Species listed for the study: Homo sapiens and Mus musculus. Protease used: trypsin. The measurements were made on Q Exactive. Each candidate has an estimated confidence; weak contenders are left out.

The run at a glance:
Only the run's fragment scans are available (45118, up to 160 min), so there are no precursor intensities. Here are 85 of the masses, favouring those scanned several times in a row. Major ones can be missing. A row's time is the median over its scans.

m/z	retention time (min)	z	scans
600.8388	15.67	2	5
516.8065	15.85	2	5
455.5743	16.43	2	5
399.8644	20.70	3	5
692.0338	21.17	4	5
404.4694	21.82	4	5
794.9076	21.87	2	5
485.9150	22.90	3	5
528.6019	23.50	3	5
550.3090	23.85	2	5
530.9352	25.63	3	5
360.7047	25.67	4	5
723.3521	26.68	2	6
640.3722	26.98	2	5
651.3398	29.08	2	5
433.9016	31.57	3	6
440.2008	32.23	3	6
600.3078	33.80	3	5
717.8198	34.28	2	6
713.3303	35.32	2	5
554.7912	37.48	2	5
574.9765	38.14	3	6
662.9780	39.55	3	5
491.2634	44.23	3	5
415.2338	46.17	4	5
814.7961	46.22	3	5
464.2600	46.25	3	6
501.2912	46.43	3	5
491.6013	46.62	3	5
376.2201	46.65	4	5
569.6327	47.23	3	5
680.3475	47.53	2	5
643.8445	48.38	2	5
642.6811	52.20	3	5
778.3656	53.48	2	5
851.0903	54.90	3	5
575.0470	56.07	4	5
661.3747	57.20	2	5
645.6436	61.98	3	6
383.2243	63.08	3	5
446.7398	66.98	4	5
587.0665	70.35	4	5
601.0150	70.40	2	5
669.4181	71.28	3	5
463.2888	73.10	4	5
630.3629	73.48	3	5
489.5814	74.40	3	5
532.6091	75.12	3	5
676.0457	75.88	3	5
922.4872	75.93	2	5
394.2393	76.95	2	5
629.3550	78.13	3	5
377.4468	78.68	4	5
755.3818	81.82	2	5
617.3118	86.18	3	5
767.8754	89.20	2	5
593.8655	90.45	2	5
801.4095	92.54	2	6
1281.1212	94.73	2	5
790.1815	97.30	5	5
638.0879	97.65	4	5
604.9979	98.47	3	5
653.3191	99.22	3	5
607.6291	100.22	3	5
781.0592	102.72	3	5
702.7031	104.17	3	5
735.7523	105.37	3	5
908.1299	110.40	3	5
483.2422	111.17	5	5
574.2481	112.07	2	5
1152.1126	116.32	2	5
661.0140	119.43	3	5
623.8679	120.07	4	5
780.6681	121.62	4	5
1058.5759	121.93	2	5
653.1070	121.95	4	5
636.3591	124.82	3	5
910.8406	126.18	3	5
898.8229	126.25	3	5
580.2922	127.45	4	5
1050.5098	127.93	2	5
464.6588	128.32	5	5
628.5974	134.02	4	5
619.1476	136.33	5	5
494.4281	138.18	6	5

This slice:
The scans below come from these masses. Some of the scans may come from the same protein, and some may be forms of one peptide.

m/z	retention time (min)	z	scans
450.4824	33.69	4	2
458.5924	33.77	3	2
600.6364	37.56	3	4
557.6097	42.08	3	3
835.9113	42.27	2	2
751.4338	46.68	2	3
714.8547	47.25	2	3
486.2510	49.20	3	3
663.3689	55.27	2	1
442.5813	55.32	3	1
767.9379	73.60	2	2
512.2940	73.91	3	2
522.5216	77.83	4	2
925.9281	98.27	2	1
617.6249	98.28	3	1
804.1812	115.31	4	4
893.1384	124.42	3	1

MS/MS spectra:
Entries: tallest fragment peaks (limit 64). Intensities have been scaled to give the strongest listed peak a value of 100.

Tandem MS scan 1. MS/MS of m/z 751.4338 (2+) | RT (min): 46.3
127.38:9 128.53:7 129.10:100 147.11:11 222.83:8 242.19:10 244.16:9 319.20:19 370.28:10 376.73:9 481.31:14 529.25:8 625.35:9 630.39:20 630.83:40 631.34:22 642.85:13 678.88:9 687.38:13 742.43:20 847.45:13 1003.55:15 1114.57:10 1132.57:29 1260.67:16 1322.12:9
Call: KIKEGVEEAAKTAK (99%)
From: Mitochondrial import inner membrane translocase subunit TIM44 (TIMM44, O43615)
Identified fragments:
129.10  y1-H2O
1132.57  y11
742.43  precursor-H2O^2+
319.20  y3
1260.67  y12
1003.55  y10
481.31  b4-H2O
687.38  y13^2+
847.45  y8
642.85  b12^2+
147.11  y1
1114.57  y11-H2O
370.28  b3
242.19  b2
678.88  y13-NH3^2+

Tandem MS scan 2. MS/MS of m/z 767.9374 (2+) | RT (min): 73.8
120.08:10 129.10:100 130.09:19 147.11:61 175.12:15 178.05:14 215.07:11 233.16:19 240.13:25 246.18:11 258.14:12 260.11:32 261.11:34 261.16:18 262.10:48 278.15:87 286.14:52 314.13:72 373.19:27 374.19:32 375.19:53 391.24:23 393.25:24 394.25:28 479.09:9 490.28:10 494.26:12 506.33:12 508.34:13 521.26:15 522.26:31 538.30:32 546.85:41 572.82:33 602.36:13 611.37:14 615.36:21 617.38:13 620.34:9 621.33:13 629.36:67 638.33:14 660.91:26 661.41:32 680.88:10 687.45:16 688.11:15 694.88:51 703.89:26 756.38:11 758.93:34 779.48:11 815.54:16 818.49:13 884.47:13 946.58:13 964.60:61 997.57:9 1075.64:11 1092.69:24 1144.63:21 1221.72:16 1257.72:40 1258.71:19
Call: [+42.0106]-GDVEKGKKIFIMK (99%)
From: Cytochrome c (CYCS, P99999)
Identified fragments:
129.10  y1-H2O
278.15  y2
314.13  b3
629.36  b11^2+
964.60  y8
147.11  y1
286.14  a3
694.88  b12^2+
546.85  y9^2+
1257.72  b11
758.93  precursor-H2O^2+
572.82  b10^2+
661.41  y11^2+ isotope
538.30  y4
660.91  y11^2+
240.13  internal EK-H2O
1092.69  y9
391.24  y3
1144.63  b10
233.16  internal IF-CO
130.09  y1-NH3
261.16  internal IF
1221.72  y10
611.37  y10^2+
602.36  y10-H2O^2+
884.47  b8
258.14  internal EK
779.48  y6
756.38  b7
215.07  b2
490.28  b9-H2O^2+
120.08  imm F
997.57  b9

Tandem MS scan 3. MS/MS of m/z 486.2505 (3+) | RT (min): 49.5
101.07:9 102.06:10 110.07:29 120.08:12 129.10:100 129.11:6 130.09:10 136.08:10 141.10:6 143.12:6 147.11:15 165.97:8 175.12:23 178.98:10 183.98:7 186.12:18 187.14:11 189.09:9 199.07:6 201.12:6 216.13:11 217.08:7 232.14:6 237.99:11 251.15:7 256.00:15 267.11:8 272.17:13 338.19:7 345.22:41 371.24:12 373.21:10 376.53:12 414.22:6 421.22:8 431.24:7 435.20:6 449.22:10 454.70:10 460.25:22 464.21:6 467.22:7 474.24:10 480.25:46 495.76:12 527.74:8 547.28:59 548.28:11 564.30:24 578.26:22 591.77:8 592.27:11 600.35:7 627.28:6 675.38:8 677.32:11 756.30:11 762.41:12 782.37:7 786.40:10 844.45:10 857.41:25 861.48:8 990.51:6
Call: ESLHEVSKSDLGR (99%)
From: Mitochondrial import inner membrane translocase subunit TIM44 (TIMM44, O43615)
Identified fragments:
547.28  y5
480.25  precursor-H2O^3+
345.22  y3
110.07  imm H
564.30  y10^2+
175.12  y1
460.25  y4
578.26  b5-H2O
376.53  y10^3+
495.76  y9^2+
762.41  y7
677.32  b6-H2O
216.13  internal SK
102.06  a1
844.45  y8-NH3
449.22  b4-H2O
189.09  a2
267.11  internal HE
675.38  y6
861.48  y8
467.22  b4
251.15  internal LH
217.08  b2
431.24  y8^2+
782.37  b7
338.19  y6^2+
232.14  y2
990.51  y9
129.11  imm R
199.07  b2-H2O
414.22  y11^3+
201.12  internal SL

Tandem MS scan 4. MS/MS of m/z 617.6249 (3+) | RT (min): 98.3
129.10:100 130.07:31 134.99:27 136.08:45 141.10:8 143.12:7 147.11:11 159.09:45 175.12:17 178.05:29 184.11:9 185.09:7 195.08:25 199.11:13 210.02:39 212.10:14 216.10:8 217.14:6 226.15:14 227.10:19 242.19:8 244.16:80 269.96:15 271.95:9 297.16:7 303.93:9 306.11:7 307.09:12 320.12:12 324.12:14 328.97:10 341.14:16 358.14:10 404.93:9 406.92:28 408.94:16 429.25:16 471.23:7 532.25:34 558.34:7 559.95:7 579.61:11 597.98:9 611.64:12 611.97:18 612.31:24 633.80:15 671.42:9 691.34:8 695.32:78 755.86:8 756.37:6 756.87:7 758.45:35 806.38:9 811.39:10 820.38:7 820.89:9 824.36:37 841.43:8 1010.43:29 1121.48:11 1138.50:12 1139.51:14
Call: NPEMLKQWEYCGQPK (99%)
From: Peptidyl-tRNA hydrolase 2, mitochondrial (PTRH2, Q9Y3E5)
Identified fragments:
129.10  y1-H2O
244.16  y2
695.32  y6
136.08  imm Y
159.09  imm W
824.36  y7
532.25  y5
1010.43  y8
195.08  b2-NH3
227.10  internal PE
429.25  y4
341.14  b3
633.80  y10^2+
324.12  b3-NH3
212.10  b2
1139.51  b9-NH3
226.15  y2-H2O
199.11  internal PE-CO
1138.50  y9
579.61  y14^3+
1121.48  y9-NH3
147.11  y1
811.39  y13-H2O^2+
358.14  internal PEM
184.11  a2
755.86  y12^2+
841.43  b7
242.19  internal LK
471.23  internal PEML
820.38  y13^2+

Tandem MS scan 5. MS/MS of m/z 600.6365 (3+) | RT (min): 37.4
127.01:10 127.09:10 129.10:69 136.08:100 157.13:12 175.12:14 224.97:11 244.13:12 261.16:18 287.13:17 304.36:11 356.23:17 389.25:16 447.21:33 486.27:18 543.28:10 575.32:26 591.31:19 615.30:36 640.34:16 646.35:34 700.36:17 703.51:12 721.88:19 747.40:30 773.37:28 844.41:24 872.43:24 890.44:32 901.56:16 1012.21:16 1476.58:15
Call: KTGQAPGYSYTAAN[+0.9840]KNK (95%)
From: Cytochrome c (CYCS, P99999)
Identified fragments:
136.08  imm Y
129.10  y1-H2O
646.35  y6
890.44  b9
747.40  y7
575.32  y5
872.43  b9-H2O
261.16  y2
486.27  b5
287.13  internal TGQ
389.25  y3
640.34  b7
244.13  y2-NH3

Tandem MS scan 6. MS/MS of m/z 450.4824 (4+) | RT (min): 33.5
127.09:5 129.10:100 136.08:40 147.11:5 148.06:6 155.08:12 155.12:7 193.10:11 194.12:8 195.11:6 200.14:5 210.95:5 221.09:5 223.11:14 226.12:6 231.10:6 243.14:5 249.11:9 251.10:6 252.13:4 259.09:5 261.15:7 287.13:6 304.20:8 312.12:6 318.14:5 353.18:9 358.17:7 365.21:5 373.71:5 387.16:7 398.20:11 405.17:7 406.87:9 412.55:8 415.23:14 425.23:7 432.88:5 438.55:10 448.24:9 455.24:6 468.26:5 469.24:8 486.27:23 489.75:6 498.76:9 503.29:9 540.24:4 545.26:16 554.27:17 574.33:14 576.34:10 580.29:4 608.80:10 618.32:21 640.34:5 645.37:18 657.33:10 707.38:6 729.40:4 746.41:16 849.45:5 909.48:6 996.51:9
Relative to scan 5, the neutral mass is about 0.99 Da lighter. The peaks in common include that scan's b5, b7 and y2. Shifted by that mass: that scan's y5 to 574.33, y6 to 645.37, y7 to 746.41.
Call: KTGQAPGYSYTAANKNK (99%)
From: Cytochrome c (CYCS, P99999)
Identified fragments:
129.10  y1-H2O
136.08  imm Y
486.27  b5
645.37  y6
746.41  y7
574.33  y5
415.23  b4
398.20  b4-NH3
438.55  y12^3+
657.33  y12^2+
608.80  y11^2+
996.51  y9
498.76  y9^2+
503.29  y4
469.24  b5-NH3
405.17  internal PGYS
261.15  y2
358.17  internal TGQA
489.75  y9-H2O^2+
226.12  internal APG
909.48  y8
287.13  internal TGQ
455.24  y8^2+
640.34  b7
373.71  y7^2+
243.14  y2-H2O
318.14  internal PGY
147.11  y1
468.26  b5-H2O
580.29  y10^2+

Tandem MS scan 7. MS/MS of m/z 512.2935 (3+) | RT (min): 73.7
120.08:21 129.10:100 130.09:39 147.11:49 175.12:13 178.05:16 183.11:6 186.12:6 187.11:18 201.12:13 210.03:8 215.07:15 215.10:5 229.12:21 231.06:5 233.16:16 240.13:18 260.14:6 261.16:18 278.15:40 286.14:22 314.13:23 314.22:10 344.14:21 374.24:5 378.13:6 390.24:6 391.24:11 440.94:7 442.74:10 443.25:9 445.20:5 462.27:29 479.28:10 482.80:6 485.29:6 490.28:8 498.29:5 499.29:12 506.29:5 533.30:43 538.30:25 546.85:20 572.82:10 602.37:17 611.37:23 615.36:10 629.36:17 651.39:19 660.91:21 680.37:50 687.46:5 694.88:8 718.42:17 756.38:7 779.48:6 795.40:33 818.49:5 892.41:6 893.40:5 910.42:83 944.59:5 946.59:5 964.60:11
The same neutral mass as scan 2, in a different charge state and at about the same time. Recurring here: that scan's y2, y3, y4, y6, y8, y9^2+, y10^2+ and y11^2+.
Call: [+42.0106]-GDVEKGKKIFIMK (99%)
From: Cytochrome c (CYCS, P99999)
Identified fragments:
129.10  y1-H2O
147.11  y1
278.15  y2
130.09  y1-NH3
538.30  y4
611.37  y10^2+
314.13  b3
286.14  b5^2+
120.08  imm F
344.14  internal DVE
229.12  internal VE
660.91  y11^2+
546.85  y9^2+
651.39  y5
187.11  internal DV-CO
261.16  internal IF
602.37  y10-H2O^2+
629.36  b11^2+
718.42  y12^2+
233.16  internal IF-CO
215.07  b2
201.12  internal VE-CO
499.29  b9^2+
391.24  y3
964.60  y8
442.74  b8^2+
572.82  b10^2+
479.28  y12^3+
314.22  internal KGK
490.28  b9-H2O^2+
694.88  b12^2+
440.94  y11^3+
756.38  b7
779.48  y6
482.80  y8^2+
260.14  y2-H2O
390.24  y6^2+
186.12  internal KG
506.29  precursor-H2O^3+
374.24  internal IFI
215.10  internal DV

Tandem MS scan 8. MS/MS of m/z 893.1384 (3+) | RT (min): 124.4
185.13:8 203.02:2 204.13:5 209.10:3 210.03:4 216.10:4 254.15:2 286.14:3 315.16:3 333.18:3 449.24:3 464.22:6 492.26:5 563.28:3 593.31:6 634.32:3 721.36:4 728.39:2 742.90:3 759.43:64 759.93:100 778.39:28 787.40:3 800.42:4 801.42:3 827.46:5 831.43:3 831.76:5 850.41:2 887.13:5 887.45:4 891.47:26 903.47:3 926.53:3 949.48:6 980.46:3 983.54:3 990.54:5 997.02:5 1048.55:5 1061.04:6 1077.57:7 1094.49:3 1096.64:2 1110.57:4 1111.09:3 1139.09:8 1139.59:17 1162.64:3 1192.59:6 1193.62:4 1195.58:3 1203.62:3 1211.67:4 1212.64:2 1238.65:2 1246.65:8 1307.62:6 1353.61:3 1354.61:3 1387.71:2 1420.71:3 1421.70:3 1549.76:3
Call: ALSQGVESVKKEIDDSVLGQTGPYR at M+1 (99%)
From: Mitochondrial import inner membrane translocase subunit TIM44 (TIMM44, O43615)
Identified fragments:
778.39  y7
891.47  y8
1139.59  y21^2+ isotope
1246.65  y23^2+
185.13  b2
1139.09  y21^2+
1077.57  y10
1307.62  y12
1061.04  y19^2+
593.31  y5
1192.59  y11
831.76  y23^3+ isotope
990.54  y9
887.13  precursor-NH3^3+
492.26  y4
721.36  y6
800.42  b15^2+
1110.57  y20^2+
831.43  y23^3+
1549.76  y14
1420.71  y13
903.47  y16^2+
286.14  internal GVE
742.90  b14^2+
254.15  b3-H2O

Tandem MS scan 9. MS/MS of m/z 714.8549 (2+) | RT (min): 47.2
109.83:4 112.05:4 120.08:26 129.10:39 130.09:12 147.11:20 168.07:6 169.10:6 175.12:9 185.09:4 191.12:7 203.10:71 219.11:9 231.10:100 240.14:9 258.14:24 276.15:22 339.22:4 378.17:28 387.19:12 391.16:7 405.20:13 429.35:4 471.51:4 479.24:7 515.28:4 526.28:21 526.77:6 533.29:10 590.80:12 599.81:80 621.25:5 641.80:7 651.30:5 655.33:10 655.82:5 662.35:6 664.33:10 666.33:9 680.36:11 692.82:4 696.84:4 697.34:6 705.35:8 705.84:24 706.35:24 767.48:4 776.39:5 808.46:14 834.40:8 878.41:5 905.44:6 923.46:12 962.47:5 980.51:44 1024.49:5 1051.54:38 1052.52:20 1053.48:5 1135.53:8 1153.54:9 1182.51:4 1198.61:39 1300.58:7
Call: TEFAGDKFKEEK (99%)
From: Mitochondrial import inner membrane translocase subunit TIM44 (TIMM44, O43615)
Identified fragments:
231.10  b2
599.81  y10^2+
203.10  a2
980.51  y8
1198.61  y10
129.10  y1-H2O
1051.54  y9
378.17  b3
120.08  imm F
258.14  y2-H2O
706.35  precursor-NH3^2+
705.84  precursor-H2O^2+
276.15  y2
526.28  y9^2+
147.11  y1
808.46  y6
405.20  y3
590.80  y10-H2O^2+
130.09  y1-NH3
387.19  y3-H2O
680.36  y5
655.33  y11-H2O^2+
533.29  y4
664.33  y11^2+
219.11  internal FA
1153.54  b10
1135.53  b10-H2O
191.12  internal FA-CO
391.16  internal FAGD
641.80  b11^2+
662.35  y5-H2O
878.41  b8-H2O
621.25  b6
655.82  y11-NH3^2+
515.28  y4-H2O

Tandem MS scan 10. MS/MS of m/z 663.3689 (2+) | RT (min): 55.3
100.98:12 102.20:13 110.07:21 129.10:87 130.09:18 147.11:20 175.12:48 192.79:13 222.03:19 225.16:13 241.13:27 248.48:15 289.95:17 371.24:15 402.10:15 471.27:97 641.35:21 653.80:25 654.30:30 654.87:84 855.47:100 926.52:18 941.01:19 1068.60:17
Call: TRLQLQDAGPAR (90%)
From: Mitochondrial basic amino acids transporter (SLC25A29, Q8N8R3)
Identified fragments:
855.47  b7
471.27  y5
175.12  y1
241.13  b2-NH3
926.52  b8
1068.60  y10
371.24  b3

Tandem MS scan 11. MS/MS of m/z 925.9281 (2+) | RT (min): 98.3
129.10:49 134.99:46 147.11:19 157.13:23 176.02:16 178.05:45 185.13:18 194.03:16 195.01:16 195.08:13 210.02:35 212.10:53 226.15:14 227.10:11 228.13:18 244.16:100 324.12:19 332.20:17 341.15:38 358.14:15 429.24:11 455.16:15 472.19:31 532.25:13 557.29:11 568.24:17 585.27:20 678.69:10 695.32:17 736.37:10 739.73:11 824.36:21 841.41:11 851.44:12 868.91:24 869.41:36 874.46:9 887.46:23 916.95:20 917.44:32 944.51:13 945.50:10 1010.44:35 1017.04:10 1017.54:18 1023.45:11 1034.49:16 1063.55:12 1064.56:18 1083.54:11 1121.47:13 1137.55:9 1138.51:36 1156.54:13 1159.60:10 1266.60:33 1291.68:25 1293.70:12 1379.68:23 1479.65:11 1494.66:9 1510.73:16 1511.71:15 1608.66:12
The same neutral mass as scan 4, at another charge and at about the same time. Shared peaks include scan 4's y1, y2, y4, y5, y6, y7, y8 and y9.
Call: NPEMLKQWEYCGQPK (99%)
From: Peptidyl-tRNA hydrolase 2, mitochondrial (PTRH2, Q9Y3E5)
Identified fragments:
244.16  y2
212.10  b2
129.10  y1-H2O
341.15  b3
1138.51  y9
869.41  y14^2+ isotope
1010.44  y8
1266.60  y10
472.19  b4
868.91  y14^2+
1379.68  y11
824.36  y7
585.27  b5
147.11  y1
324.12  b3-NH3
695.32  y6
568.24  b5-NH3
1510.73  y12
358.14  internal PEM
455.16  b4-NH3
226.15  y2-H2O
1121.47  y9-NH3
532.25  y5
195.08  b2-NH3
1156.54  b9
227.10  internal PE
1479.65  b12
841.41  b7
429.24  y4

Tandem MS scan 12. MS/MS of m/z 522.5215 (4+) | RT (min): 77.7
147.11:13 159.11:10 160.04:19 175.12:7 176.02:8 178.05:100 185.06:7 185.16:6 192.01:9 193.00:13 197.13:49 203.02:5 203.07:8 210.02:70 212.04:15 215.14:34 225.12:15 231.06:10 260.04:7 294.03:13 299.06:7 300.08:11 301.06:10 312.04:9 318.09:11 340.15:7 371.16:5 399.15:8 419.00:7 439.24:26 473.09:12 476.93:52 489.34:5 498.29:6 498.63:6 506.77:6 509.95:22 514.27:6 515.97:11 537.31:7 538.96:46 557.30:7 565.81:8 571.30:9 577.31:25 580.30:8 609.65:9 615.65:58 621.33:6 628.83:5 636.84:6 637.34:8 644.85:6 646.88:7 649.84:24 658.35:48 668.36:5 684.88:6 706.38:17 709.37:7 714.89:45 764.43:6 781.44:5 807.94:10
Call: EIDDSVLGQTGPYRRPQR (90%)
From: Mitochondrial import inner membrane translocase subunit TIM44 (TIMM44, O43615)
Identified fragments:
615.65  y16^3+
476.93  y12^3+
658.35  y11^2+
538.96  y14^3+
714.89  y12^2+
215.14  a2
439.24  y11^3+
577.31  y15^3+
649.84  y11-NH3^2+
509.95  y13^3+
706.38  y12-NH3^2+
225.12  b2-H2O
318.09  internal DDS
300.08  internal DDS-H2O
807.94  y14^2+
231.06  internal DD
203.07  internal DS
565.81  y9^2+
185.06  internal DS-H2O
175.12  y1
340.15  b3-H2O
764.43  y13^2+
506.77  y8-NH3^2+
621.33  y10-NH3^2+

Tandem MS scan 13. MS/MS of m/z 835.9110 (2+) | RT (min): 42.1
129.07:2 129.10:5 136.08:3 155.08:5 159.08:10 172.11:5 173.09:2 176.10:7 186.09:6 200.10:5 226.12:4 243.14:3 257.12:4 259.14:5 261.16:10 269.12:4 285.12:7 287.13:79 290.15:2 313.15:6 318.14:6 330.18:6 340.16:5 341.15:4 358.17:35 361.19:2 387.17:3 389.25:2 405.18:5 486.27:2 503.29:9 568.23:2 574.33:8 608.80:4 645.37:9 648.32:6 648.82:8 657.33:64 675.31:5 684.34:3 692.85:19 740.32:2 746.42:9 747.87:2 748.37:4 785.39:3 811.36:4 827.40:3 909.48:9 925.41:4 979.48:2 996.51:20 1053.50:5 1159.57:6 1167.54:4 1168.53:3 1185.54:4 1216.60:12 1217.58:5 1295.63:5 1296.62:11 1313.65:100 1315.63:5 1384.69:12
Compared with scan 6, this peptide measures about 128.09 Da lighter. The peaks in common include scan 6's y4, y5, y6, y7, y8, y9, y11^2+ and y12^2+. Moved by the same mass: scan 6's b4 to 287.13 (b3 here), b5 to 358.17 (b4 here).
Call: TGQAPGYSYTAANKNK (99%)
From: Cytochrome c (CYCS, P99999)
Identified fragments:
1313.65  y12
287.13  b3
657.33  y12^2+
358.17  b4
996.51  y9
692.85  y13^2+
1384.69  y13
1216.60  y11
1296.62  y12-NH3
261.16  y2
159.08  b2
909.48  y8
746.42  y7
645.37  y6
503.29  y4
648.82  y12-NH3^2+
574.33  y5
1159.57  y10
330.18  a4
648.32  y12-H2O^2+
318.14  internal PGY
186.09  internal GQ
1295.63  y12-H2O
155.08  internal PG
340.16  b4-H2O
129.10  y1-H2O
675.31  b7
405.18  internal PGYS
172.11  internal QA-CO
259.14  a3
200.10  internal QA
269.12  b3-H2O
608.80  y11^2+
257.12  internal GQA
925.41  b9
341.15  b4-NH3
226.12  internal APG
748.37  y14-NH3^2+
684.34  y13-NH3^2+
136.08  imm Y
827.40  precursor-NH3^2+
1168.53  b12
785.39  y15^2+
243.14  y2-H2O
486.27  y4-NH3
173.09  internal TA
747.87  y14-H2O^2+
389.25  y3
979.48  y9-NH3

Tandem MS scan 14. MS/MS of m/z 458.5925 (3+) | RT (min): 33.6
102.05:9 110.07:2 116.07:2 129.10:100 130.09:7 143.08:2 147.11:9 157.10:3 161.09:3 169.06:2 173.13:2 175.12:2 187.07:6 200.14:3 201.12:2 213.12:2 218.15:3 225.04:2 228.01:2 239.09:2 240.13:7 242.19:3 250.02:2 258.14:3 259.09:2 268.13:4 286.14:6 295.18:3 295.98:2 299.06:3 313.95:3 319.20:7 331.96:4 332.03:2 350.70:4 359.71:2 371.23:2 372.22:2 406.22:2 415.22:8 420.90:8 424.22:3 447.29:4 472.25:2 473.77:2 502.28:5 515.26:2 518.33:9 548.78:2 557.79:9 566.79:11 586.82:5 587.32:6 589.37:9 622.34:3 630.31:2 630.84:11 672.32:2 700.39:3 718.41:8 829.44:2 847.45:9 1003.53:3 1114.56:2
Compared with scan 1, the neutral mass is about 128.10 Da lighter. The peaks in common include that scan's y1, y3, y8 and y10. Moved by the same mass: that scan's b3 to 242.19 (b2 here).
Call: IKEGVEEAAKTAK (99%)
From: Mitochondrial import inner membrane translocase subunit TIM44 (TIMM44, O43615)
Identified fragments:
129.10  y1-H2O
630.84  y12^2+
566.79  y11^2+
557.79  y11-H2O^2+
102.05  imm E
847.45  y8
147.11  y1
589.37  y6
518.33  y5
420.90  y12^3+
415.22  y8-H2O^2+
718.41  y7
130.09  y1-NH3
319.20  y3
286.14  internal EGV
502.28  y10^2+
268.13  internal EGV-H2O
447.29  y4
350.70  y7-H2O^2+
242.19  b2
1003.53  y10
218.15  y2
622.34  y12-NH3^2+
295.18  y6^2+
200.14  y2-H2O
424.22  y8^2+
700.39  y7-H2O
371.23  b3
829.44  y8-H2O
372.22  internal AAKT
359.71  y7^2+
473.77  y9^2+
201.12  y2-NH3
1114.56  y11-H2O

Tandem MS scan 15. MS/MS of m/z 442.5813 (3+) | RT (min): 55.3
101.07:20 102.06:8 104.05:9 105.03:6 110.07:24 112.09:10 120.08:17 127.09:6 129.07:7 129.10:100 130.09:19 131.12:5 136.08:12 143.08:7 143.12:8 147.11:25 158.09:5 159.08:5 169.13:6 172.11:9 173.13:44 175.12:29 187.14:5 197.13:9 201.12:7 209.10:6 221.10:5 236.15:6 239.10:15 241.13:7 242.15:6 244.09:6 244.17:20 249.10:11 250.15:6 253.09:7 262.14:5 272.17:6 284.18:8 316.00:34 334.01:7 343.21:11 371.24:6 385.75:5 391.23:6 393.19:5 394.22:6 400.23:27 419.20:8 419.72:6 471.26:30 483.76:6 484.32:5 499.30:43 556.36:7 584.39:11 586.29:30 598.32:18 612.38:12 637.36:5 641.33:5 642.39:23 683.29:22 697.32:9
The same neutral mass as scan 10, at another charge and at about the same time. The peaks in common include that scan's b3, y1 and y5.
Call: TRLQLQDAGPAR (99%)
From: Mitochondrial basic amino acids transporter (SLC25A29, Q8N8R3)
Identified fragments:
499.30  b4
586.29  y6
471.26  y5
175.12  y1
400.23  y4
101.07  imm Q
612.38  b5
584.39  a5
343.21  y3
112.09  imm R-NH3
697.32  y7-NH3
172.11  y3^2+
241.13  b2-NH3
371.24  b3
244.09  internal DAG
250.15  b4^2+
158.09  y1-NH3

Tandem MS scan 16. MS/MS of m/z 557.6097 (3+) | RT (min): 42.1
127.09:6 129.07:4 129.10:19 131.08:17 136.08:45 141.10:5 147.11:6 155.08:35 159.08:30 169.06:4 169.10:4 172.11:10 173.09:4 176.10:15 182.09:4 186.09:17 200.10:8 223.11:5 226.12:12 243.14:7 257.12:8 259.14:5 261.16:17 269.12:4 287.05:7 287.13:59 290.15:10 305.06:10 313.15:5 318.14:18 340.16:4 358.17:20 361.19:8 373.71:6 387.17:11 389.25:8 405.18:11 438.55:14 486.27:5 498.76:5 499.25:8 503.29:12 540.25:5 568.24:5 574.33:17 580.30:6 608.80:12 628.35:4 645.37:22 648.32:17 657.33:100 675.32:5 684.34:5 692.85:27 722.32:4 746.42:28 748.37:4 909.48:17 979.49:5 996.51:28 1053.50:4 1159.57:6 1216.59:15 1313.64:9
The same neutral mass as scan 13, in a different charge state and at about the same time. The peaks in common include that scan's y8, y9, y10, y11, y11^2+, y12, y12^2+ and y13^2+.
Call: TGQAPGYSYTAANKNK (99%)
From: Cytochrome c (CYCS, P99999)
Identified fragments:
657.33  y12^2+
287.13  b3
136.08  imm Y
155.08  internal PG
159.08  b2
996.51  y9
746.42  y7
692.85  y13^2+
645.37  y6
358.17  b4
129.10  y1-H2O
318.14  internal PGY
131.08  y2^2+
648.32  y12-H2O^2+
909.48  y8
261.16  y2
574.33  y5
186.09  internal GQ
1216.59  y11
226.12  internal APG
608.80  y11^2+
503.29  y4
405.18  internal PGYS
172.11  internal QA-CO
1313.64  y12
257.12  internal GQA
389.25  y3
200.10  internal QA
243.14  y2-H2O
147.11  y1
1159.57  y10
580.30  y10^2+
373.71  y7^2+
127.09  internal PG-CO
979.49  y9-NH3
498.76  y9^2+
259.14  a3
684.34  y13-NH3^2+
568.24  internal PGYSY
141.10  internal AP-CO
486.27  y4-NH3
748.37  y14-NH3^2+
269.12  b3-H2O
340.16  b4-H2O
628.35  y6-NH3
169.10  internal AP
173.09  internal TA

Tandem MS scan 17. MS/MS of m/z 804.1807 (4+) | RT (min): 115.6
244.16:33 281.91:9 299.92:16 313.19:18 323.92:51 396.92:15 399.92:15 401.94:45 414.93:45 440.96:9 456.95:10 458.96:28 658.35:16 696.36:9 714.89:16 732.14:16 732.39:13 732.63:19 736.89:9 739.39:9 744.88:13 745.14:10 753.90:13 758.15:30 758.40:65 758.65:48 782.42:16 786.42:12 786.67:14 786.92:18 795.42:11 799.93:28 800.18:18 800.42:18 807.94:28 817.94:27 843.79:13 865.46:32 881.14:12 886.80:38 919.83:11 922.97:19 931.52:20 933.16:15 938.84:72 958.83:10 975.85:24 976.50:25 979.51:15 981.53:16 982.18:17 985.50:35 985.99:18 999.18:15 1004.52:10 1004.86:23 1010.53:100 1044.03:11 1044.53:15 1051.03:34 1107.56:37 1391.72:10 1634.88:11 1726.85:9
Against scan 12, the neutral mass is about 1126.64 Da heavier. Recurring here: that scan's y11^2+, y12^2+ and y14^2+.
Call: ALSQGVESVKKEIDDSVLGQTGPYRRPQR (90%)
From: Mitochondrial import inner membrane translocase subunit TIM44 (TIMM44, O43615)
Identified fragments:
1010.53  y27^3+
938.84  b26^3+
758.40  y27^4+ isotope
758.65  y27^4+ 2nd isotope
886.80  b25^3+
244.16  a3
865.46  y15^2+
758.15  y27^4+
799.93  precursor-NH3^4+
807.94  y14^2+
922.97  y16^2+
786.92  y28^4+ 2nd isotope
800.42  b15^2+
800.18  precursor-NH3^4+ isotope
714.89  y12^2+
658.35  y11^2+
981.53  y26^3+
979.51  y17^2+
1044.53  y18^2+ isotope
786.67  y28^4+ isotope
843.79  y22^3+
786.42  y28^4+
1044.03  y18^2+
919.83  y24^3+
696.36  y18^3+

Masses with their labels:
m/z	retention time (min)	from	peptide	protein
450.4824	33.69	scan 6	KTGQAPGYSYTAANKNK	CYCS
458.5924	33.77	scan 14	IKEGVEEAAKTAK	TIMM44
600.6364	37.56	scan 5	KTGQAPGYSYTAAN[+0.9840]KNK	CYCS
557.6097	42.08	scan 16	TGQAPGYSYTAANKNK	CYCS
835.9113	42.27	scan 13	TGQAPGYSYTAANKNK	CYCS
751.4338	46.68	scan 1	KIKEGVEEAAKTAK	TIMM44
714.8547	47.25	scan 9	TEFAGDKFKEEK	TIMM44
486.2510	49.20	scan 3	ESLHEVSKSDLGR	TIMM44
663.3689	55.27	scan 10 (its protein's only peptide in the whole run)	TRLQLQDAGPAR	SLC25A29 (rests on one peptide)
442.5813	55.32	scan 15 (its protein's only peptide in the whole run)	TRLQLQDAGPAR	SLC25A29 (rests on one peptide)
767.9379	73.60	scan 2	[+42.0106]-GDVEKGKKIFIMK	CYCS
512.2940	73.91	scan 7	[+42.0106]-GDVEKGKKIFIMK	CYCS
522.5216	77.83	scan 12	EIDDSVLGQTGPYRRPQR	TIMM44
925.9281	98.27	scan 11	NPEMLKQWEYCGQPK	PTRH2
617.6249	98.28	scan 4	NPEMLKQWEYCGQPK	PTRH2
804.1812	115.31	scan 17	ALSQGVESVKKEIDDSVLGQTGPYRRPQR	TIMM44
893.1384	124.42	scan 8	ALSQGVESVKKEIDDSVLGQTGPYR at M+1	TIMM44

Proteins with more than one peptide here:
- Scans 1, 3, 8, 9, 12, 14 and 17: 7 peptides of Mitochondrial import inner membrane translocase subunit TIM44 (TIMM44, O43615). These scans cover residues 131-157, 178-206 and 211-222 of its 452 residues.
- Scans 2, 5, 6, 7, 13 and 16: 3 peptides of Cytochrome c (CYCS, P99999). These scans cover residues 2-14 and 40-56 of its 105 residues.